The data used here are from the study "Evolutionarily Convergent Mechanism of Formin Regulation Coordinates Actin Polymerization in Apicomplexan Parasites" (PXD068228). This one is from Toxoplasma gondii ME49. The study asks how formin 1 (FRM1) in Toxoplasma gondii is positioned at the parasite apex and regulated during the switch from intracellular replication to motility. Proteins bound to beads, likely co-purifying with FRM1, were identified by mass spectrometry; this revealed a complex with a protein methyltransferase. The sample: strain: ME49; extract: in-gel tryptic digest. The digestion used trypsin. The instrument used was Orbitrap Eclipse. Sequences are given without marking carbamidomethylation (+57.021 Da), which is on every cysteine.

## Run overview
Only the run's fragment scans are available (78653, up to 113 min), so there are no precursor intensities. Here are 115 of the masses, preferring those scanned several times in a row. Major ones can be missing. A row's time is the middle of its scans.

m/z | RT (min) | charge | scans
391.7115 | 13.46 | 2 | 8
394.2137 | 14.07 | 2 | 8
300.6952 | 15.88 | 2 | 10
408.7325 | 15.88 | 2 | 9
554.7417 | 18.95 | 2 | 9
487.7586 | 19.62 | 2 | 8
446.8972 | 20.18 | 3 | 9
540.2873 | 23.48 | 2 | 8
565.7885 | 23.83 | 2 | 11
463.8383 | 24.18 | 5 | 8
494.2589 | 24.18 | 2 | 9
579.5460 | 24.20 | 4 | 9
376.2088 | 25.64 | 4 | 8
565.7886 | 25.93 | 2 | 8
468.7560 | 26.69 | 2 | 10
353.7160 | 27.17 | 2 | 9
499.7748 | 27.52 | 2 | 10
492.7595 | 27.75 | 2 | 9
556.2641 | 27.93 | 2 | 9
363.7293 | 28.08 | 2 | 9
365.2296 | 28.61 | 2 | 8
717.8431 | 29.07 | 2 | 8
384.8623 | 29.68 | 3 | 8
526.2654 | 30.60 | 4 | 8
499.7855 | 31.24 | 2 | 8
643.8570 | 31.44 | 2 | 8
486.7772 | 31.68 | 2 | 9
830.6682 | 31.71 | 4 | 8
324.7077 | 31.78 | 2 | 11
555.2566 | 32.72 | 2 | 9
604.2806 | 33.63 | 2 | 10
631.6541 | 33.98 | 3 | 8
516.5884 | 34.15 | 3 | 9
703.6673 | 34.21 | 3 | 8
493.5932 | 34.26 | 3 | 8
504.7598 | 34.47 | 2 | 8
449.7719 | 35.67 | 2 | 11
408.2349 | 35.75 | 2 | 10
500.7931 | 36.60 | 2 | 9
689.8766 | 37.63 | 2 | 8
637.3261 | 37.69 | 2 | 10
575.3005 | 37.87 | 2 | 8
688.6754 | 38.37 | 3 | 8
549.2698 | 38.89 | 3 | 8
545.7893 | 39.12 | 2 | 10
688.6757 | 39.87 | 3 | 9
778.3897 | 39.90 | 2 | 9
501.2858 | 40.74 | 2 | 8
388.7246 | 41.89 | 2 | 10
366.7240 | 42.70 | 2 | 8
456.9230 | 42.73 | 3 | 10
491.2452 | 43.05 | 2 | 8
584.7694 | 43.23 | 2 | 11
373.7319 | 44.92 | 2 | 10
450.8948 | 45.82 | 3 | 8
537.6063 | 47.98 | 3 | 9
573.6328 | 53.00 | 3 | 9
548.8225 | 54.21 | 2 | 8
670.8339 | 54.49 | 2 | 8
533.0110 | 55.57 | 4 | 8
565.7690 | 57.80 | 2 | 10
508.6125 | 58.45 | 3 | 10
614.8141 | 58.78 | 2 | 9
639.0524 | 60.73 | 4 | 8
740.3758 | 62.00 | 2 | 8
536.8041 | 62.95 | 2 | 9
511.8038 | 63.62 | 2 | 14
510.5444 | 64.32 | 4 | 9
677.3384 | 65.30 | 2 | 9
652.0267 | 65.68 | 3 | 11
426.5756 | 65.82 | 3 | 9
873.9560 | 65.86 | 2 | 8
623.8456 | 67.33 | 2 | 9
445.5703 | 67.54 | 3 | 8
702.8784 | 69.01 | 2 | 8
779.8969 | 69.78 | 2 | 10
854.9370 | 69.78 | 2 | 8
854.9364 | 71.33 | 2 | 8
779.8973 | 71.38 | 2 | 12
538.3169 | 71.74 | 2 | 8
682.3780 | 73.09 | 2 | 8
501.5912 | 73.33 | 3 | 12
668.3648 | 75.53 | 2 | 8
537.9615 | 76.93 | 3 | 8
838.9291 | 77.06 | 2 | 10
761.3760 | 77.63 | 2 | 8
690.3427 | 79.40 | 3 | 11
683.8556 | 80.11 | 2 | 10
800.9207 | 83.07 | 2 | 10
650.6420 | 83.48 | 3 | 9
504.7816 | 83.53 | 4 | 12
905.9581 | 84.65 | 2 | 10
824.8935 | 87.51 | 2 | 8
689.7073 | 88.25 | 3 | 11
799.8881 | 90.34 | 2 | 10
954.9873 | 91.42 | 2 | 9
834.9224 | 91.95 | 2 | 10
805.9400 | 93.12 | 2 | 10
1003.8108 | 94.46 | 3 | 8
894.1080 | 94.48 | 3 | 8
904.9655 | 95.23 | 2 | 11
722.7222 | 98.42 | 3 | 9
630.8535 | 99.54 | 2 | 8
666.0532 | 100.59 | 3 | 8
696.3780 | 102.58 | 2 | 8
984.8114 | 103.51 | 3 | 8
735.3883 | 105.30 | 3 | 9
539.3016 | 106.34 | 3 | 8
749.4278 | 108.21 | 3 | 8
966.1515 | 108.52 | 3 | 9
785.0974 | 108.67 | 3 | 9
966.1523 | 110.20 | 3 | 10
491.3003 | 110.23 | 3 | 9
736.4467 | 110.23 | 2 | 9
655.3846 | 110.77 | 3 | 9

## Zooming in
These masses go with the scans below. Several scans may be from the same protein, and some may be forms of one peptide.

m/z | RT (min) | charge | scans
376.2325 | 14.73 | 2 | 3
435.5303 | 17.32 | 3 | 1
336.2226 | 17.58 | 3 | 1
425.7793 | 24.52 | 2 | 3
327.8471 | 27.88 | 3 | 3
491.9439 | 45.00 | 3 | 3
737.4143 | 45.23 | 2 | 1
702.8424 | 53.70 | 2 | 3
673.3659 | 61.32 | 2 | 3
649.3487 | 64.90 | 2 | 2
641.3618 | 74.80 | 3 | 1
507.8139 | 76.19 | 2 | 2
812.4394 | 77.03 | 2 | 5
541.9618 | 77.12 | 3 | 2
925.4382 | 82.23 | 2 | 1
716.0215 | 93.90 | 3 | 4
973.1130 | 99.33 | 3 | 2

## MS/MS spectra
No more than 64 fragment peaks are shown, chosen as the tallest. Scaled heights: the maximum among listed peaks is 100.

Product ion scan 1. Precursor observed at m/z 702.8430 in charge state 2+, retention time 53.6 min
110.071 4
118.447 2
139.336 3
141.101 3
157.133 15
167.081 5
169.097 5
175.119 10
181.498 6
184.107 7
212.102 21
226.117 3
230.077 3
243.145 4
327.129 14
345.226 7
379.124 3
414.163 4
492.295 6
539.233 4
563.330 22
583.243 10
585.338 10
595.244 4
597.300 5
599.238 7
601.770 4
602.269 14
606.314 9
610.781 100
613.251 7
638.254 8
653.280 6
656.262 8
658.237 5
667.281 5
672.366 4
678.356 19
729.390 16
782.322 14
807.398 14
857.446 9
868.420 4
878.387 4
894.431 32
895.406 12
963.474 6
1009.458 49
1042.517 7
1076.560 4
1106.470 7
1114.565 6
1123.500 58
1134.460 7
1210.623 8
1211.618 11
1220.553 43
Plausible peptides: {"AIPNDSEDAFAVR": "99%"}
Explained peaks: y11(2+) 610.781; y10 1123.500; y9 1009.458; y11 1220.553; y8 894.431; y5 563.330; int. PN 212.102; y6 678.356; a2 157.133; y11-NH3(2+) 602.269; y7 807.398; int. PND 327.129; y1 175.119; y10-NH3 1106.470; int. PN-CO 184.107; y3 345.226; y4 492.295; y11-H2O(2+) 601.770; int. PNDS 414.163; int. ND 230.077
Looks chimeric with: HSWGANELPAGQQGSPLAER [z=3] - b5 539.233; y5 585.338; b6 653.280; y6 672.366; y7 729.390; b7 782.322; y8 857.446; b8 895.406; y12 1210.623

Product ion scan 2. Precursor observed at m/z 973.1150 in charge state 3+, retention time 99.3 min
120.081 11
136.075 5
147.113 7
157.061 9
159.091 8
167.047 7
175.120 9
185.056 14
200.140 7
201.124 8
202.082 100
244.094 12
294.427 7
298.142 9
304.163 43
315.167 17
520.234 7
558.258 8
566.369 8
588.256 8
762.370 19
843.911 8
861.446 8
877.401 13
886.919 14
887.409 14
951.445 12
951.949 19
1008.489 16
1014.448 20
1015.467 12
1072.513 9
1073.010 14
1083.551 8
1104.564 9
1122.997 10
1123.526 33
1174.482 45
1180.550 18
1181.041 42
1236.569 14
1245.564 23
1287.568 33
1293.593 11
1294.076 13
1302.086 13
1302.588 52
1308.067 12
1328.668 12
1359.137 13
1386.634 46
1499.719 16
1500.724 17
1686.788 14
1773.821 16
Plausible peptides: {"SNINEDTELESWIVICHDIETDER": "99%"}
Explained peaks: b2 202.082; y11 1386.634; y9 1174.482; y2 304.163; y10 1287.568; y8 1014.448; y15(2+) M+1 951.949; y6 762.370; y19(2+) 1180.550; b3 315.167; y12 M+1 1500.724; y12 1499.719; y14(2+) 886.919; y17(2+) M+1 1073.010; y20-NH3(2+) 1236.569; b2-NH3 185.056; y21(2+) 1302.086; y7 877.401; y15(2+) 951.445; int. NE 244.094; y21-NH3(2+) 1293.593; y1 175.120; b3-NH3 298.142; y17(2+) 1072.513; imm W 159.091; b5 558.258; y4 520.234

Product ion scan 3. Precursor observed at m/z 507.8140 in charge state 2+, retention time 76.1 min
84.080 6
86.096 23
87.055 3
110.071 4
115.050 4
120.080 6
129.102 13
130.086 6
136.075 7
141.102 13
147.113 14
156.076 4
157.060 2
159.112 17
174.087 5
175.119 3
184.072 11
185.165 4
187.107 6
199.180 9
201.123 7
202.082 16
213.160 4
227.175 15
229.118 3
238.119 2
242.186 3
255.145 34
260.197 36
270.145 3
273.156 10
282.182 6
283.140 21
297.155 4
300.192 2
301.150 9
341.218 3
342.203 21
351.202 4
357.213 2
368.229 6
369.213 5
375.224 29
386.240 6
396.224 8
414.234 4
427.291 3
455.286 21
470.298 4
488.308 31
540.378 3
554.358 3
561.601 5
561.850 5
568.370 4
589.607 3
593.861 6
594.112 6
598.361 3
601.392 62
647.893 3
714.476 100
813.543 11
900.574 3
Plausible peptides: {"GGSVLLIDLK": "99%"}
Explained peaks: y6 714.476; y5 601.392; y2 260.197; y4 488.308; y3 375.224; imm L/I 86.096; int. LID 342.203; b4-H2O 283.140; int. LLID 455.286; int. SV-CO 159.112; b3 202.082; int. LL 227.175; y1 147.113; y1-H2O 129.102; y7 813.543; b3-H2O 184.072; a4 273.156; int. LL-CO 199.180; b4 301.150; b5-H2O 396.224; int. ID-CO 201.123; int. SV 187.107; a5 386.240; y1-NH3 130.086; imm K-NH3 84.080; int. SVL-H2O 282.182; a3 174.087; int. VL-CO 185.165; b2 115.050; y4-H2O 470.298; int. VL 213.160; b5 414.234; y2-H2O 242.186; y8 900.574; int. ID 229.118; a2 87.055; y3-H2O 357.213; int. SVL 300.192

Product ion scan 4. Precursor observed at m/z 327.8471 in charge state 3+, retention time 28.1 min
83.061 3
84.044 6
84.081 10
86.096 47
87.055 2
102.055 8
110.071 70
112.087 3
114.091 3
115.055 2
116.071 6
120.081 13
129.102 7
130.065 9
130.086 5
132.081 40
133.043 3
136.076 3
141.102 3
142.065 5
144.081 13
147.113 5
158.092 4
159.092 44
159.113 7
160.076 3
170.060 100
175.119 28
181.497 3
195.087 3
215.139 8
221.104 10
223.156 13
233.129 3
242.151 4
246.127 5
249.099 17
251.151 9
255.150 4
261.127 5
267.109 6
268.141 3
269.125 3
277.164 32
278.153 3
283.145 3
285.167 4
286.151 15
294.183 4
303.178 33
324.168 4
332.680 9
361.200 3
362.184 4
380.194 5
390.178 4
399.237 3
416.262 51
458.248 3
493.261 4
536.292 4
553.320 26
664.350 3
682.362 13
Plausible peptides: {"WLEHIQR": "99%"}
Explained peaks: imm H 110.071; y3 416.262; imm L/I 86.096; imm W 159.092; y2 303.178; y4(2+) 277.164; y1 175.119; y4 553.320; int. EH-H2O 249.099; y2-NH3 286.151; int. HI-CO 223.156; y5 682.362; y5-H2O(2+) 332.680; int. HI 251.151; imm E 102.055; imm E-H2O 84.044; int. EH 267.109; int. LEH 380.194; int. IQ 242.151; int. LEH-H2O 362.184; y1-NH3 158.092; y4-NH3 536.292; y2-H2O 285.167; y3-NH3 399.237; imm R-NH3 112.087; y5-H2O 664.350

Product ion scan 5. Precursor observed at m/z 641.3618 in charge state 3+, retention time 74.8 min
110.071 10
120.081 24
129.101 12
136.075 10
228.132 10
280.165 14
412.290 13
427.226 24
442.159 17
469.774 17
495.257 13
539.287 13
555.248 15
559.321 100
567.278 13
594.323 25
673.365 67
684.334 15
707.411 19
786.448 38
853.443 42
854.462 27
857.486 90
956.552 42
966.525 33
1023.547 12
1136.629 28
Plausible peptides: {"LGKLPDNDLVALNPSISR": "90%"}
Explained peaks: y5 559.321; y8 857.486; y6 673.365; b8 853.443; y9 956.552; y7 786.448; b9 966.525; b11 1136.629; b8(2+) 427.226; int. PDND 442.159; y9-H2O(2+) 469.774; y5(2+) 280.165; b4 412.290; int. LN 228.132

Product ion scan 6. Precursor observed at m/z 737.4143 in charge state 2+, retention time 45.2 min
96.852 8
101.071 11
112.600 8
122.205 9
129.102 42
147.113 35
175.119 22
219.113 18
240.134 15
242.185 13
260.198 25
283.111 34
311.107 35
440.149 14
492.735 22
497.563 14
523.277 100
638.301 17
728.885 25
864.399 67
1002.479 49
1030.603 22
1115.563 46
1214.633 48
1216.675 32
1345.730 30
Plausible peptides: {"KEGETQVTEIVLK": "99%"}
Explained peaks: b9 1002.479; b11 1214.633; b10 1115.563; y1-H2O 129.102; y1 147.113; y11 1216.675; y12 1345.730; y2 260.198; y9 1030.603; b9-H2O(2+) 492.735; b2-H2O 240.134; imm Q 101.071
Looks chimeric with: M[Oxidation]YEFINQCQNPEDPNHR [z=3] - y1 175.119; b2 311.107; b3 440.149; y4 523.277; y5 638.301; y7 864.399

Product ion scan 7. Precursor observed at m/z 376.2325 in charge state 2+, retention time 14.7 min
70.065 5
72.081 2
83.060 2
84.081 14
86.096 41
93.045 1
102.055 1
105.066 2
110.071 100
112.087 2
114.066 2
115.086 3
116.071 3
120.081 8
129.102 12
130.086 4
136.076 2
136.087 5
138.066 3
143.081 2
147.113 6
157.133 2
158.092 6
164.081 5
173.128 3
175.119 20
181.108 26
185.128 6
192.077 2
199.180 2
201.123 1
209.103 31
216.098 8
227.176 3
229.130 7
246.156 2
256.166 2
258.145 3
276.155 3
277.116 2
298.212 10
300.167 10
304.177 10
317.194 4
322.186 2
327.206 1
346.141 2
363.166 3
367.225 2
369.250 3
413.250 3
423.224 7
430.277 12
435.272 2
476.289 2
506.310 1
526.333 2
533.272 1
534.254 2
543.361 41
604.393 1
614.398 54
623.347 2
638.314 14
Plausible peptides: {"HALLAAR": "99%"}
Explained peaks: imm H 110.071; y6 614.398; y5 543.361; imm L/I 86.096; b2 209.103; a2 181.108; y1 175.119; y4 430.277; b3-H2O 304.177; int. ALL 298.212; y3-NH3 300.167; y2-NH3 229.130; y1-NH3 158.092; int. AL 185.128; y3 317.194; int. AA-CO 115.086; y4-NH3 413.250; int. LL 227.176; int. ALLA 369.250; int. AL-CO 157.133; imm R-NH3 112.087; int. LL-CO 199.180; int. AA 143.081; b3 322.186; int. LAA 256.166; y5-NH3 526.333; y2 246.156; precursor-H2O(2+) 367.225; b4 435.272; b5 506.310

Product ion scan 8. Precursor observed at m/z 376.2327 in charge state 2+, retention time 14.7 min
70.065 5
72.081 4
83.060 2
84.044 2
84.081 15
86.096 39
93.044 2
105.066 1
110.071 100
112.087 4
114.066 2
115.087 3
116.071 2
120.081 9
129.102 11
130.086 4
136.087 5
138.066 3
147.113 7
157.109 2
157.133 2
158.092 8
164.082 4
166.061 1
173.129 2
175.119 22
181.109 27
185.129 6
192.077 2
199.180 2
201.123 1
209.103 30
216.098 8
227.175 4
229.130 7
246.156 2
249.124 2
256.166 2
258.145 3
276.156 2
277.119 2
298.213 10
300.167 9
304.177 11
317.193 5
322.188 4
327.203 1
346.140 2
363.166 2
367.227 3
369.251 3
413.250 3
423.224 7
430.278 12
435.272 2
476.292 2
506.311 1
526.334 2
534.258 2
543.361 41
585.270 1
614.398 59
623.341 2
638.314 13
Same precursor as scan 7 and at about the same time. Recurring here: scan 7's b4, b5, y1, y2, y3, y4, y5 and y6.
Plausible peptides: {"HALLAAR": "99%"}
Explained peaks: imm H 110.071; y6 614.398; y5 543.361; imm L/I 86.096; b2 209.103; a2 181.109; y1 175.119; y4 430.278; b3-H2O 304.177; int. ALL 298.213; y3-NH3 300.167; y1-NH3 158.092; y2-NH3 229.130; int. AL 185.129; y3 317.193; b3 322.188; int. LL 227.175; imm R-NH3 112.087; int. ALLA 369.251; y4-NH3 413.250; precursor-H2O(2+) 367.227; int. AL-CO 157.133; int. LL-CO 199.180; int. LAA 256.166; y2 246.156; b4 435.272; y5-NH3 526.334; y1-H2O 157.109; b5 506.311

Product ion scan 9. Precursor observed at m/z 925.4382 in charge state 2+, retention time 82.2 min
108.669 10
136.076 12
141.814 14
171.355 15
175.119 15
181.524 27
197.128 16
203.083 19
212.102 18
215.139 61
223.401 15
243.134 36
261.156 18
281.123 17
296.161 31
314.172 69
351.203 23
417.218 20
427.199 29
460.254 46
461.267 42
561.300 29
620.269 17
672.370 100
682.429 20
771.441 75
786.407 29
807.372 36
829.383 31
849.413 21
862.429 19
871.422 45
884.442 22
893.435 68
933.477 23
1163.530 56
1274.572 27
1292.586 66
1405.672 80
Plausible peptides: {"EIAMLEDDFNPNSINK": "99%"}
Explained peaks: y6 672.370; y12 1405.672; b3 314.172; y11 1292.586; a2 215.139; y10 1163.530; y4 461.267; b2 243.134; b3-H2O 296.161; y7 786.407; b4-H2O 427.199; y11-H2O 1274.572; y8 933.477; int. AM 203.083; y2 261.156; int. NP 212.102

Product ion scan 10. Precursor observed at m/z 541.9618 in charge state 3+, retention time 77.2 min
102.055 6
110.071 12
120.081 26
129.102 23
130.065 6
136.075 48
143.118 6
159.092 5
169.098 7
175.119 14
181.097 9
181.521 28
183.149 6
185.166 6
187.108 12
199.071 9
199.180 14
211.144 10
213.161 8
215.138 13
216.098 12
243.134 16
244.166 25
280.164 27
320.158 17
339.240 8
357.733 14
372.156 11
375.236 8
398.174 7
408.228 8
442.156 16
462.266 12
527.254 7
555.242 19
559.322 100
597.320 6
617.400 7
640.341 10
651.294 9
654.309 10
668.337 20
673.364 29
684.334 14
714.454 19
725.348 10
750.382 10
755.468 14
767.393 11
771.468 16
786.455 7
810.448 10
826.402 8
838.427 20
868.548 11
Relative to scan 5, the neutral mass is about 298.20 Da lighter. Shared peaks include scan 5's y5, y5(2+), y6 and y7. Moved by the same mass: that scan's b8 to 555.242 (b5 here), b9 to 668.337 (b6 here), b11 to 838.427 (b8 here).
Plausible peptides: {"LPDNDLVALNPSISR": "99%"}
Explained peaks: y5 559.322; y6 673.364; y5(2+) 280.164; b8 838.427; b6 668.337; b5 555.242; int. PDND 442.156; y1 175.119; y4 462.266; b7 767.393; b2 211.144; int. PDNDLV 654.309; b6-NH3 651.294; y3 375.236; y7 786.455; a2 183.149

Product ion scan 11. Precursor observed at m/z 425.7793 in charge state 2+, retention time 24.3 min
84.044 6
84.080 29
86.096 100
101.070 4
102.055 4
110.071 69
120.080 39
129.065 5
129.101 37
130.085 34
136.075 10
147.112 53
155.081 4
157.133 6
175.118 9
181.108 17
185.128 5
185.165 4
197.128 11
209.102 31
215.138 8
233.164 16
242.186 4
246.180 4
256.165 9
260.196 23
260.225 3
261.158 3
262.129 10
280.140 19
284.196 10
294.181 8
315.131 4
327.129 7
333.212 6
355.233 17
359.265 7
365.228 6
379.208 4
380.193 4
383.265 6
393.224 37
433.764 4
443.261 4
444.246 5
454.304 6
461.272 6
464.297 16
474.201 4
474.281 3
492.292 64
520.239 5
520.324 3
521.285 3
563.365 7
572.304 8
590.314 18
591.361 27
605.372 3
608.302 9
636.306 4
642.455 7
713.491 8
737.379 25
Plausible peptides: {"HAALVVLK": "99%"}
Explained peaks: imm L/I 86.096; imm H 110.071; b5 492.292; y1 147.112; b4 393.224; y1-H2O 129.101; y1-NH3 130.085; b2 209.102; imm K-NH3 84.080; b6 591.361; y2 260.196; b3 280.140; a2 181.108; int. AALV 355.233; a5 464.297; int. ALV 284.196; b3-H2O 262.129; int. AAL 256.165; y7 713.491; y6 642.455; a6 563.365; y3 359.265; a4 365.228; int. ALVV 383.265; int. AL-CO 157.133; int. AL 185.128; y2-H2O 242.186; b5-H2O 474.281

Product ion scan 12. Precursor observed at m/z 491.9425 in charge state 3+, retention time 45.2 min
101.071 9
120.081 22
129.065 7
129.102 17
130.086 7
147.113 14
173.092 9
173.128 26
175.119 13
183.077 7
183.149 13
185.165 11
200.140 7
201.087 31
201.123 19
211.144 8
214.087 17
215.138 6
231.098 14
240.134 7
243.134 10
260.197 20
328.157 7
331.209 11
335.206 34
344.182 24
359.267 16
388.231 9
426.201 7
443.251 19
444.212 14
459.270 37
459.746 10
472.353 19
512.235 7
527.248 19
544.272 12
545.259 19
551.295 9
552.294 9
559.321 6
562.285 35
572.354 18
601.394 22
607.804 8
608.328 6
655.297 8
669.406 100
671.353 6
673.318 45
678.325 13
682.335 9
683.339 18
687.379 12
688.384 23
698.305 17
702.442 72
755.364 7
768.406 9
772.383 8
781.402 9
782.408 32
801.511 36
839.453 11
Plausible peptides: {"KEGETQVTEIVLK": "99%"}
Explained peaks: y6 702.442; b6 673.318; y7 801.511; int. TEI 344.182; y5 601.394; y2 260.197; int. VTEI 443.251; b5 545.259; b5-H2O 527.248; y4 472.353; y1-H2O 129.102; y3 359.267; b4 444.212; y1 147.113; imm Q 101.071; b7 772.383; b7-NH3 755.364; b6-H2O(2+) 328.157; b2-H2O 240.134; y1-NH3 130.086; b4-H2O 426.201
Looks chimeric with: EALPLAAAAR [z=2] - y1 175.119; b2 201.087; y4 388.231; y5 459.270; y6 572.354; y7 669.406

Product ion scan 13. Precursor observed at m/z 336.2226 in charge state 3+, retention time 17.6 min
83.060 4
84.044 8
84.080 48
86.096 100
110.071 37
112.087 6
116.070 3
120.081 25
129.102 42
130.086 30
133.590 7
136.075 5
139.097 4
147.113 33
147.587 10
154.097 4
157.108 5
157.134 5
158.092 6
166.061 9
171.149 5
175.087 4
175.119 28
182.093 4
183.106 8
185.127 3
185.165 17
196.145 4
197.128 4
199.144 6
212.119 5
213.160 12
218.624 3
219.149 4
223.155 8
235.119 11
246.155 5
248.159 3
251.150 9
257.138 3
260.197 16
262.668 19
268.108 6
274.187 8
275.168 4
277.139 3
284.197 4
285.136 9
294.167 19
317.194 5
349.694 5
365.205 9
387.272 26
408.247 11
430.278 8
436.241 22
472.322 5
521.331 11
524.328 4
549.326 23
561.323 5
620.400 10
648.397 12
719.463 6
Compared with scan 11, the neutral mass is about 156.10 Da heavier. The peaks in common include that scan's y1 and y2. Moved by the same mass: scan 11's b2 to 365.205 (b3 here), b3 to 436.241 (b4 here), b4 to 549.326 (b5 here), b5 to 648.397 (b6 here).
Plausible peptides: {"RHAALVVLK": "99%"}
Explained peaks: imm L/I 86.096; imm K-NH3 84.080; y1-H2O 129.102; imm H 110.071; y1 147.113; y1-NH3 130.086; b5 549.326; b4 436.241; b2 294.167; int. LV-CO 185.165; y2 260.197; int. LV 213.160; b6 648.397; a5 521.331; a4 408.247; b2(2+) 147.587; a6 620.400; b3 365.205; b3(2+) 183.106; imm R-NH3 112.087; int. VV 199.144; int. VV-CO 171.149; int. AL-CO 157.134; int. ALV 284.197; b5(2+) 275.168; b2-NH3 277.139; int. AL 185.127; b4(2+) 218.624

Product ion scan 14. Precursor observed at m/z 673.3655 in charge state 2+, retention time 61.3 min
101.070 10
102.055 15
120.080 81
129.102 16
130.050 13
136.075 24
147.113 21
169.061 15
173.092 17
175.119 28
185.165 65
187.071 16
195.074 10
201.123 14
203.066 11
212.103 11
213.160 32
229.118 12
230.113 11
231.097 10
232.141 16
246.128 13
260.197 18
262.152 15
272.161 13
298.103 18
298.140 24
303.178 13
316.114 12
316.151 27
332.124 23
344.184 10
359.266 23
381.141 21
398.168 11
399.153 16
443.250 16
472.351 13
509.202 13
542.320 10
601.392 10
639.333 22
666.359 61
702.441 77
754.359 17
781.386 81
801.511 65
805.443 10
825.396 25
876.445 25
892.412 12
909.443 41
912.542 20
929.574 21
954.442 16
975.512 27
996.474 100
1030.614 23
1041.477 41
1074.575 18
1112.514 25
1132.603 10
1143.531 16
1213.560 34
Relative to scan 12, the neutral mass is about 128.09 Da lighter. Recurring here: scan 12's y1, y2, y3, y4, y5, y6 and y7. Moved by the same mass: that scan's b4 to 316.114 (b3 here).
Plausible peptides: {"EGETQVTEIVLK": "99%"}
Explained peaks: y6 702.441; y7 801.511; y9 1030.614; y3 359.266; y8 929.574; y1 147.113; y8-NH3 912.542; b3-H2O 298.103; y2 260.197; b2 187.071; int. VTEI 443.250; y1-H2O 129.102; b4-H2O 399.153; b2-H2O 169.061; a1 102.055; y4 472.351; b3 316.114; int. TEI 344.184; imm Q 101.070; y5 601.392
Looks chimeric with: DSFSQDGSFLSR [z=2] - y1 175.119; b2 203.066; y2 262.152; y6 666.359; y7 781.386; y8 909.443; y9 996.474

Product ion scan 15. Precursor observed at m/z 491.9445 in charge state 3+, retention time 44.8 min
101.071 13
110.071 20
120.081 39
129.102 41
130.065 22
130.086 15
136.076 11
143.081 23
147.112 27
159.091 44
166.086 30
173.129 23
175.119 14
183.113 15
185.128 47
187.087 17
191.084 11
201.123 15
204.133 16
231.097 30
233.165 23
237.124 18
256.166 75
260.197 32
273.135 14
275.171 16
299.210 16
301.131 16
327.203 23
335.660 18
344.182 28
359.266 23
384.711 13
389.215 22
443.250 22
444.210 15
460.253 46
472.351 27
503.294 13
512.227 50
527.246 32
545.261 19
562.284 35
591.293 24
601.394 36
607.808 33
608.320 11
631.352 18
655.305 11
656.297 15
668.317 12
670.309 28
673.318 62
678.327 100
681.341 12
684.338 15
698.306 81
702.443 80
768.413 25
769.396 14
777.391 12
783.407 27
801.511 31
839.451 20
The same precursor as scan 12 and at about the same time. The peaks in common include scan 12's b6, y1, y2, y3, y4, y5, y6 and y7.
Plausible peptides: {"KEGETQVTEIVLK": "99%"}
Explained peaks: y6 702.443; b6 673.318; y1-H2O 129.102; y5 601.394; b5-H2O 527.246; y2 260.197; y7 801.511; int. TEI 344.182; y1 147.112; y4 472.351; y3 359.266; int. VTEI 443.250; b5 545.261; y1-NH3 130.086; b4 444.210; b6-NH3 656.297; b5(2+) 273.135; imm Q 101.071; b6-H2O 655.305

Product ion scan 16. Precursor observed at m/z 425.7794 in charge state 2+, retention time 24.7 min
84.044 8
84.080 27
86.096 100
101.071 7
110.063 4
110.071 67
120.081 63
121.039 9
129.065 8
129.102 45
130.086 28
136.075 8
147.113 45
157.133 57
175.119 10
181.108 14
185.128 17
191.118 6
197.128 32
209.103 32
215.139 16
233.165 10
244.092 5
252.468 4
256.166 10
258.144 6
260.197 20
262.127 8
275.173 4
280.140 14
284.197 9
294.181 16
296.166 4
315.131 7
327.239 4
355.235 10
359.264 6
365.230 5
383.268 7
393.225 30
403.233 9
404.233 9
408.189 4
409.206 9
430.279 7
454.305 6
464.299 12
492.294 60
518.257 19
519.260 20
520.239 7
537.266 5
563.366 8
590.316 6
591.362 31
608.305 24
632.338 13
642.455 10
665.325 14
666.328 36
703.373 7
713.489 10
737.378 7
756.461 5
Same precursor as scan 11 and at about the same time. Shared peaks include that scan's b4, b5, b6, y1, y2, y3, y6 and y7.
Plausible peptides: {"HAALVVLK": "99%"}
Explained peaks: imm L/I 86.096; imm H 110.071; b5 492.294; int. AL-CO 157.133; y1-H2O 129.102; y1 147.113; b2 209.103; b6 591.362; b4 393.225; y1-NH3 130.086; imm K-NH3 84.080; y2 260.197; int. AL 185.128; b3 280.140; a2 181.108; a5 464.299; y6 642.455; int. AAL 256.166; y7 713.489; int. AALV 355.235; int. ALV 284.197; b3-H2O 262.127; a6 563.366; int. ALVV 383.268; y3 359.264; a4 365.230

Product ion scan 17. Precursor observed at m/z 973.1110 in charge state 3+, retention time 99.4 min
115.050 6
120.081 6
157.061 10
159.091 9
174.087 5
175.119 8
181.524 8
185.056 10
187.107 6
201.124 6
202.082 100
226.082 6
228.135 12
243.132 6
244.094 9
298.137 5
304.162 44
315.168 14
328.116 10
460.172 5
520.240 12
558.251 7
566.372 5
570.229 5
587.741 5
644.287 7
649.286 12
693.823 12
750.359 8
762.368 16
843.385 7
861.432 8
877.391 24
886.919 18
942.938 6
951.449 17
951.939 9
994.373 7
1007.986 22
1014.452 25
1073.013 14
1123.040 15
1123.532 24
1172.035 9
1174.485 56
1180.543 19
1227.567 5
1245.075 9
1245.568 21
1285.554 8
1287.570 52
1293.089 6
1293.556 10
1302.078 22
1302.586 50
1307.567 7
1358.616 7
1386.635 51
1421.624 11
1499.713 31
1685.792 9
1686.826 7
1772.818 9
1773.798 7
The same precursor as scan 2 and at about the same time. The peaks in common include scan 2's y9, y10, y11, y12, y14(2+), y15(2+), y19(2+) and y21(2+).
Plausible peptides: {"SNINEDTELESWIVICHDIETDER": "99%"}
Explained peaks: b2 202.082; y9 1174.485; y10 1287.570; y11 1386.635; y21(2+) M+1 1302.586; y2 304.162; y12 1499.713; y8 1014.452; y18(2+) M+1 1123.532; y7 877.391; y16(2+) 1007.986; y21(2+) 1302.078; y20(2+) M+1 1245.568; y19(2+) 1180.543; y14(2+) 886.919; y15(2+) 951.449; y6 762.368; y18(2+) 1123.040; b3 315.168; int. NI 228.135; y4 520.240; y5 649.286; y11(2+) 693.823; y21-NH3(2+) 1293.556; b2-NH3 185.056; int. NE 244.094; y19-NH3(2+) 1172.035; y14 1772.818; imm W 159.091; y20(2+) 1245.075; y13 1685.792; y1 175.119; y12(2+) 750.359; y10(2+) 644.287; b22(2+) 1307.567; y13(2+) 843.385; y22(2+) 1358.616; b5 558.251; int. NE-H2O 226.082; y15-NH3(2+) 942.938; y21-H2O(2+) 1293.089; int. EL 243.132; b3-NH3 298.137; y9(2+) 587.741; a2 174.087; int. NEDT 460.172

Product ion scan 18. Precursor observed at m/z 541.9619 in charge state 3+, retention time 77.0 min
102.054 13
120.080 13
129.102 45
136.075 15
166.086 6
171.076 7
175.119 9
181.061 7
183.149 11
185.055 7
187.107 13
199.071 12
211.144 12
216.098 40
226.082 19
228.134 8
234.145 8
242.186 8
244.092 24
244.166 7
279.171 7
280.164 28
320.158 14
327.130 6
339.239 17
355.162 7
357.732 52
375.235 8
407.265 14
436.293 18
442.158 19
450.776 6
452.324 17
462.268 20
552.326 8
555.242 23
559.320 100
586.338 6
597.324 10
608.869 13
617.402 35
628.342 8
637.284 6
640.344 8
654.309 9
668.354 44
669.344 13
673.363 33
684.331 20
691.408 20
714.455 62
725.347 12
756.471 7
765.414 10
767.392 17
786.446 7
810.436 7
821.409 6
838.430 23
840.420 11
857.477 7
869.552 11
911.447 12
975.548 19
Same precursor as scan 10 and at about the same time. The peaks in common include scan 10's b8, y1, y3, y4, y5, y5(2+), y6 and y7.
Plausible peptides: {"LPDNDLVALNPSISR": "98%"}
Explained peaks: y5 559.320; y6 673.363; y5(2+) 280.164; b5 555.242; b8 838.430; y4 462.268; int. PDND 442.158; b7 767.392; b2 211.144; a2 183.149; y1 175.119; int. PDNDLV 654.309; y3 375.235; a8 810.436; y7 786.446; y8 857.477; int. PDN 327.130; b8-NH3 821.409

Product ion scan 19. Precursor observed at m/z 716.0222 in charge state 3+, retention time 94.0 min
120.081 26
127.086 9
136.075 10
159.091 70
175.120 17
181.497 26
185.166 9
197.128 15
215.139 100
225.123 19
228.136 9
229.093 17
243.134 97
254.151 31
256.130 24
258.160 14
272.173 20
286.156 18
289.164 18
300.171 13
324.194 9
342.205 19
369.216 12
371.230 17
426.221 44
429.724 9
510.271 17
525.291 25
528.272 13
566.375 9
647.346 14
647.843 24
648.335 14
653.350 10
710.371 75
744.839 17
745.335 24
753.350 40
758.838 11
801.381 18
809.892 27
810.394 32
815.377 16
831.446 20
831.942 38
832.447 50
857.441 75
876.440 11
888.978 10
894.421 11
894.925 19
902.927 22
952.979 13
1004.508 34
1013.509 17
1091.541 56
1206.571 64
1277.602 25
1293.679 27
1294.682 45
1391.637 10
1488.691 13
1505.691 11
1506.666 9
Plausible peptides: {"ELVWLNNADSFFGQVHNR": "99%"}
Explained peaks: a2 215.139; b2 243.134; y7 857.441; y6 710.371; imm W 159.091; y10 1206.571; y9 1091.541; y3 426.221; y13(2+) 753.350; y8 1004.508; y14(2+) M+1 810.394; y14(2+) 809.892; imm F 120.081; y11 1277.602; y4 525.291; y13-NH3(2+) M+1 745.335; y15(2+) 902.927; b3 342.205; y15-NH3(2+) M+1 894.925; b2-H2O 225.123; y2 289.164; int. VW 286.156; y14-NH3(2+) 801.381; b4-H2O 510.271; y13-NH3(2+) 744.839; int. NN 229.093; y1 175.120; int. VW-CO 258.160; int. WL 300.171; y15-NH3(2+) 894.421; y13 1505.691; y12 1391.637; y5 653.350; int. LN 228.136; b3-H2O 324.194

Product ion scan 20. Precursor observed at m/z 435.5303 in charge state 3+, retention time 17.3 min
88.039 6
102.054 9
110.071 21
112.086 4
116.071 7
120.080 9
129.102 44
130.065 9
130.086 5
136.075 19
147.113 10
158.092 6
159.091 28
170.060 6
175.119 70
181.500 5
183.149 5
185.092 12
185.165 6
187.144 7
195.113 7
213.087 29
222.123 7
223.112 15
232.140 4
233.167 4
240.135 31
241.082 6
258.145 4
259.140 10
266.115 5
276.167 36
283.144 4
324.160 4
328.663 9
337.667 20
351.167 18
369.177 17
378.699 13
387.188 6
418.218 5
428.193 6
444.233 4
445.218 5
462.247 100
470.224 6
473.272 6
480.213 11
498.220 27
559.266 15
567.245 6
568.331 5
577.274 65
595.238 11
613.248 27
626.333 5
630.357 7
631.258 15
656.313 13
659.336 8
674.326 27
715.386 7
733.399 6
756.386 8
Plausible peptides: {"EKEEDPDWTR": "99%"}
Explained peaks: y3 462.247; y1 175.119; y4 577.274; y2 276.167; b2-H2O 240.135; int. DP 213.087; imm W 159.091; b4-H2O 498.220; b5-H2O 613.248; y5 674.326; y5(2+) 337.667; b3-H2O 369.177; y4-H2O 559.266; y3-NH3(2+) 223.112; b5 631.258; y5-H2O 656.313; b3-H2O(2+) 185.092; y2-NH3 259.140; a1 102.054; y5-H2O(2+) 328.663; b3 387.188; imm D 88.039; y1-NH3 158.092; y3-NH3 445.218; y3-H2O 444.233; b2 258.145; imm R-NH3 112.086

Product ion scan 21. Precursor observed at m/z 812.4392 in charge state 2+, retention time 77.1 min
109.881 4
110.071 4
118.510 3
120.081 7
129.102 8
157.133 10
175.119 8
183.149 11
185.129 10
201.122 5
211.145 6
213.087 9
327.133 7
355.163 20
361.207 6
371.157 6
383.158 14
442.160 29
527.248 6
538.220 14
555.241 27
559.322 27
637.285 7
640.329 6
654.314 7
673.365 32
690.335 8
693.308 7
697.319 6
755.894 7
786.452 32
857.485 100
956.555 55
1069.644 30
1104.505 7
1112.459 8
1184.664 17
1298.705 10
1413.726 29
The same neutral mass as scan 18, at another charge and at about the same time. The peaks in common include scan 18's b2, b5, y1, y5, y6, y7 and y8.
Plausible peptides: {"LPDNDLVALNPSISR": "99%"}
Explained peaks: y8 857.485; y9 956.555; y6 673.365; y7 786.452; y10 1069.644; int. PDND 442.160; y13 1413.726; y5 559.322; b5 555.241; y11 1184.664; b5-NH3 538.220; a2 183.149; int. AL 185.129; y12 1298.705; int. AL-CO 157.133; int. PD 213.087; y1 175.119; y14(2+) 755.894; int. PDN 327.133; int. PDNDLV 654.314; a5 527.248; b2 211.145; int. SI 201.122

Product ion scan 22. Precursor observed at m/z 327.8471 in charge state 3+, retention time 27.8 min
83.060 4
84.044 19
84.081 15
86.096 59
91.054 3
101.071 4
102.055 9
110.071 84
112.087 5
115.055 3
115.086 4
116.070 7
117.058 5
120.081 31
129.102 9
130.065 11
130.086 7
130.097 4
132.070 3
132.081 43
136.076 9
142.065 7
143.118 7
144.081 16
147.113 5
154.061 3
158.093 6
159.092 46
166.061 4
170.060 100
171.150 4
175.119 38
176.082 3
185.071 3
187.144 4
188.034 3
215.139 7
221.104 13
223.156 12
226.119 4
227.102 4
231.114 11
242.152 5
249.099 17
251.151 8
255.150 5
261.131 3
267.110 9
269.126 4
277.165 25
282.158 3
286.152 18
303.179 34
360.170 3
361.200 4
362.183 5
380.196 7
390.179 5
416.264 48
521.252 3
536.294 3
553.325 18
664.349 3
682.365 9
Same precursor as scan 4 and at about the same time. The peaks in common include scan 4's y1, y2, y3, y4, y4(2+) and y5.
Plausible peptides: {"WLEHIQR": "99%"}
Explained peaks: imm H 110.071; imm L/I 86.096; y3 416.264; imm W 159.092; y1 175.119; y2 303.179; y4(2+) 277.165; imm E-H2O 84.044; y2-NH3 286.152; y4 553.325; int. EH-H2O 249.099; int. HI-CO 223.156; imm E 102.055; int. EH 267.110; y5 682.365; int. HI 251.151; int. LEH 380.196; y1-NH3 158.093; imm R-NH3 112.087; int. LEH-H2O 362.183; int. IQ 242.152; imm Q 101.071; y4-NH3 536.294; y5-H2O 664.349; b2-H2O 282.158

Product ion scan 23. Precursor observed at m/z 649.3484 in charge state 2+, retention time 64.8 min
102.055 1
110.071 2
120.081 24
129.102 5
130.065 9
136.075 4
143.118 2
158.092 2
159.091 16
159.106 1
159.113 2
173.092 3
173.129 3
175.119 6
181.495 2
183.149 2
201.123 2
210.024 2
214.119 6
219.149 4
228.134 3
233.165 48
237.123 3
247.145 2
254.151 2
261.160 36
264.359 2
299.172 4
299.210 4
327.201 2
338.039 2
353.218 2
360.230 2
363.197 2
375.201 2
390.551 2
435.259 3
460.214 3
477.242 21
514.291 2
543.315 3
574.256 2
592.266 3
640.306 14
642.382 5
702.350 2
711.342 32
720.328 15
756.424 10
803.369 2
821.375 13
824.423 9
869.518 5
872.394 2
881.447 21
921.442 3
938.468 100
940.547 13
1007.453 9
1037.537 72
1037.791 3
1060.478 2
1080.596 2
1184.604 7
Plausible peptides: {"LFVGGLAYNTSR": "99%"}
Explained peaks: y9 938.468; y10 1037.537; a2 233.165; b2 261.160; y6 711.342; imm F 120.081; y4 477.242; y8 881.447; y5 640.306; y7 824.423; y11 1184.604; y1 175.119; int. VGG 214.119; imm Y 136.075; int. FV-CO 219.149; int. GGLA 299.172; int. GGL 228.134; y9-NH3 921.442; y4-NH3 460.214; y3 363.197; b3 360.230; int. FV 247.145; int. VGGL 327.201; y1-NH3 158.092

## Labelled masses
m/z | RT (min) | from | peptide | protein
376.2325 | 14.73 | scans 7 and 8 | HALLAAR | FHA domain-containing protein (S8EYV9)
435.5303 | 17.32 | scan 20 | EKEEDPDWTR | FHA domain-containing protein (S8EYV9)
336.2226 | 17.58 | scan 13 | RHAALVVLK | FHA domain-containing protein (S8EYV9)
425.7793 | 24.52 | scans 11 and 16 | HAALVVLK | FHA domain-containing protein (S8EYV9)
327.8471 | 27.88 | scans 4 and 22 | WLEHIQR | FHA domain-containing protein (S8EYV9)
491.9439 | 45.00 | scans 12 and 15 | KEGETQVTEIVLK | FHA domain-containing protein (S8EYV9)
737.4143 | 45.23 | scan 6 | KEGETQVTEIVLK | FHA domain-containing protein (S8EYV9)
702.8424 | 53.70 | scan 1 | AIPNDSEDAFAVR | FHA domain-containing protein (S8EYV9)
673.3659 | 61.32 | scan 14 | EGETQVTEIVLK | FHA domain-containing protein (S8EYV9)
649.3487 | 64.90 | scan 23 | LFVGGLAYNTSR | FHA domain-containing protein (S8EYV9)
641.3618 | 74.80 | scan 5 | LGKLPDNDLVALNPSISR | FHA domain-containing protein (S8EYV9)
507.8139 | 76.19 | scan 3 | GGSVLLIDLK | FHA domain-containing protein (S8EYV9)
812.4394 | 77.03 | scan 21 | LPDNDLVALNPSISR | FHA domain-containing protein (S8EYV9)
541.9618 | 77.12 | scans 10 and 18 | LPDNDLVALNPSISR | FHA domain-containing protein (S8EYV9)
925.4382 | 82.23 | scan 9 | EIAMLEDDFNPNSINK | FHA domain-containing protein (S8EYV9)
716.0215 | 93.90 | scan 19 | ELVWLNNADSFFGQVHNR | FHA domain-containing protein (S8EYV9)
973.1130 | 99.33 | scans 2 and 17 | SNINEDTELESWIVICHDIETDER | FHA domain-containing protein (S8EYV9)

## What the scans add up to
- Scans 1, 2, 3, 4, 5, 6, 7, 8, 9, 10, 11, 12, 13, 14, 15, 16, 17, 18, 19, 20, 21, 22 and 23: 15 peptides of FHA domain-containing protein (TGME49_267600, S8EYV9). These scans cover residues 36-42, 65-74, 79-85, 105-122, 136-159, 170-182, 189-225, 284-299, 304-315 and 339-351 of its 719 residues.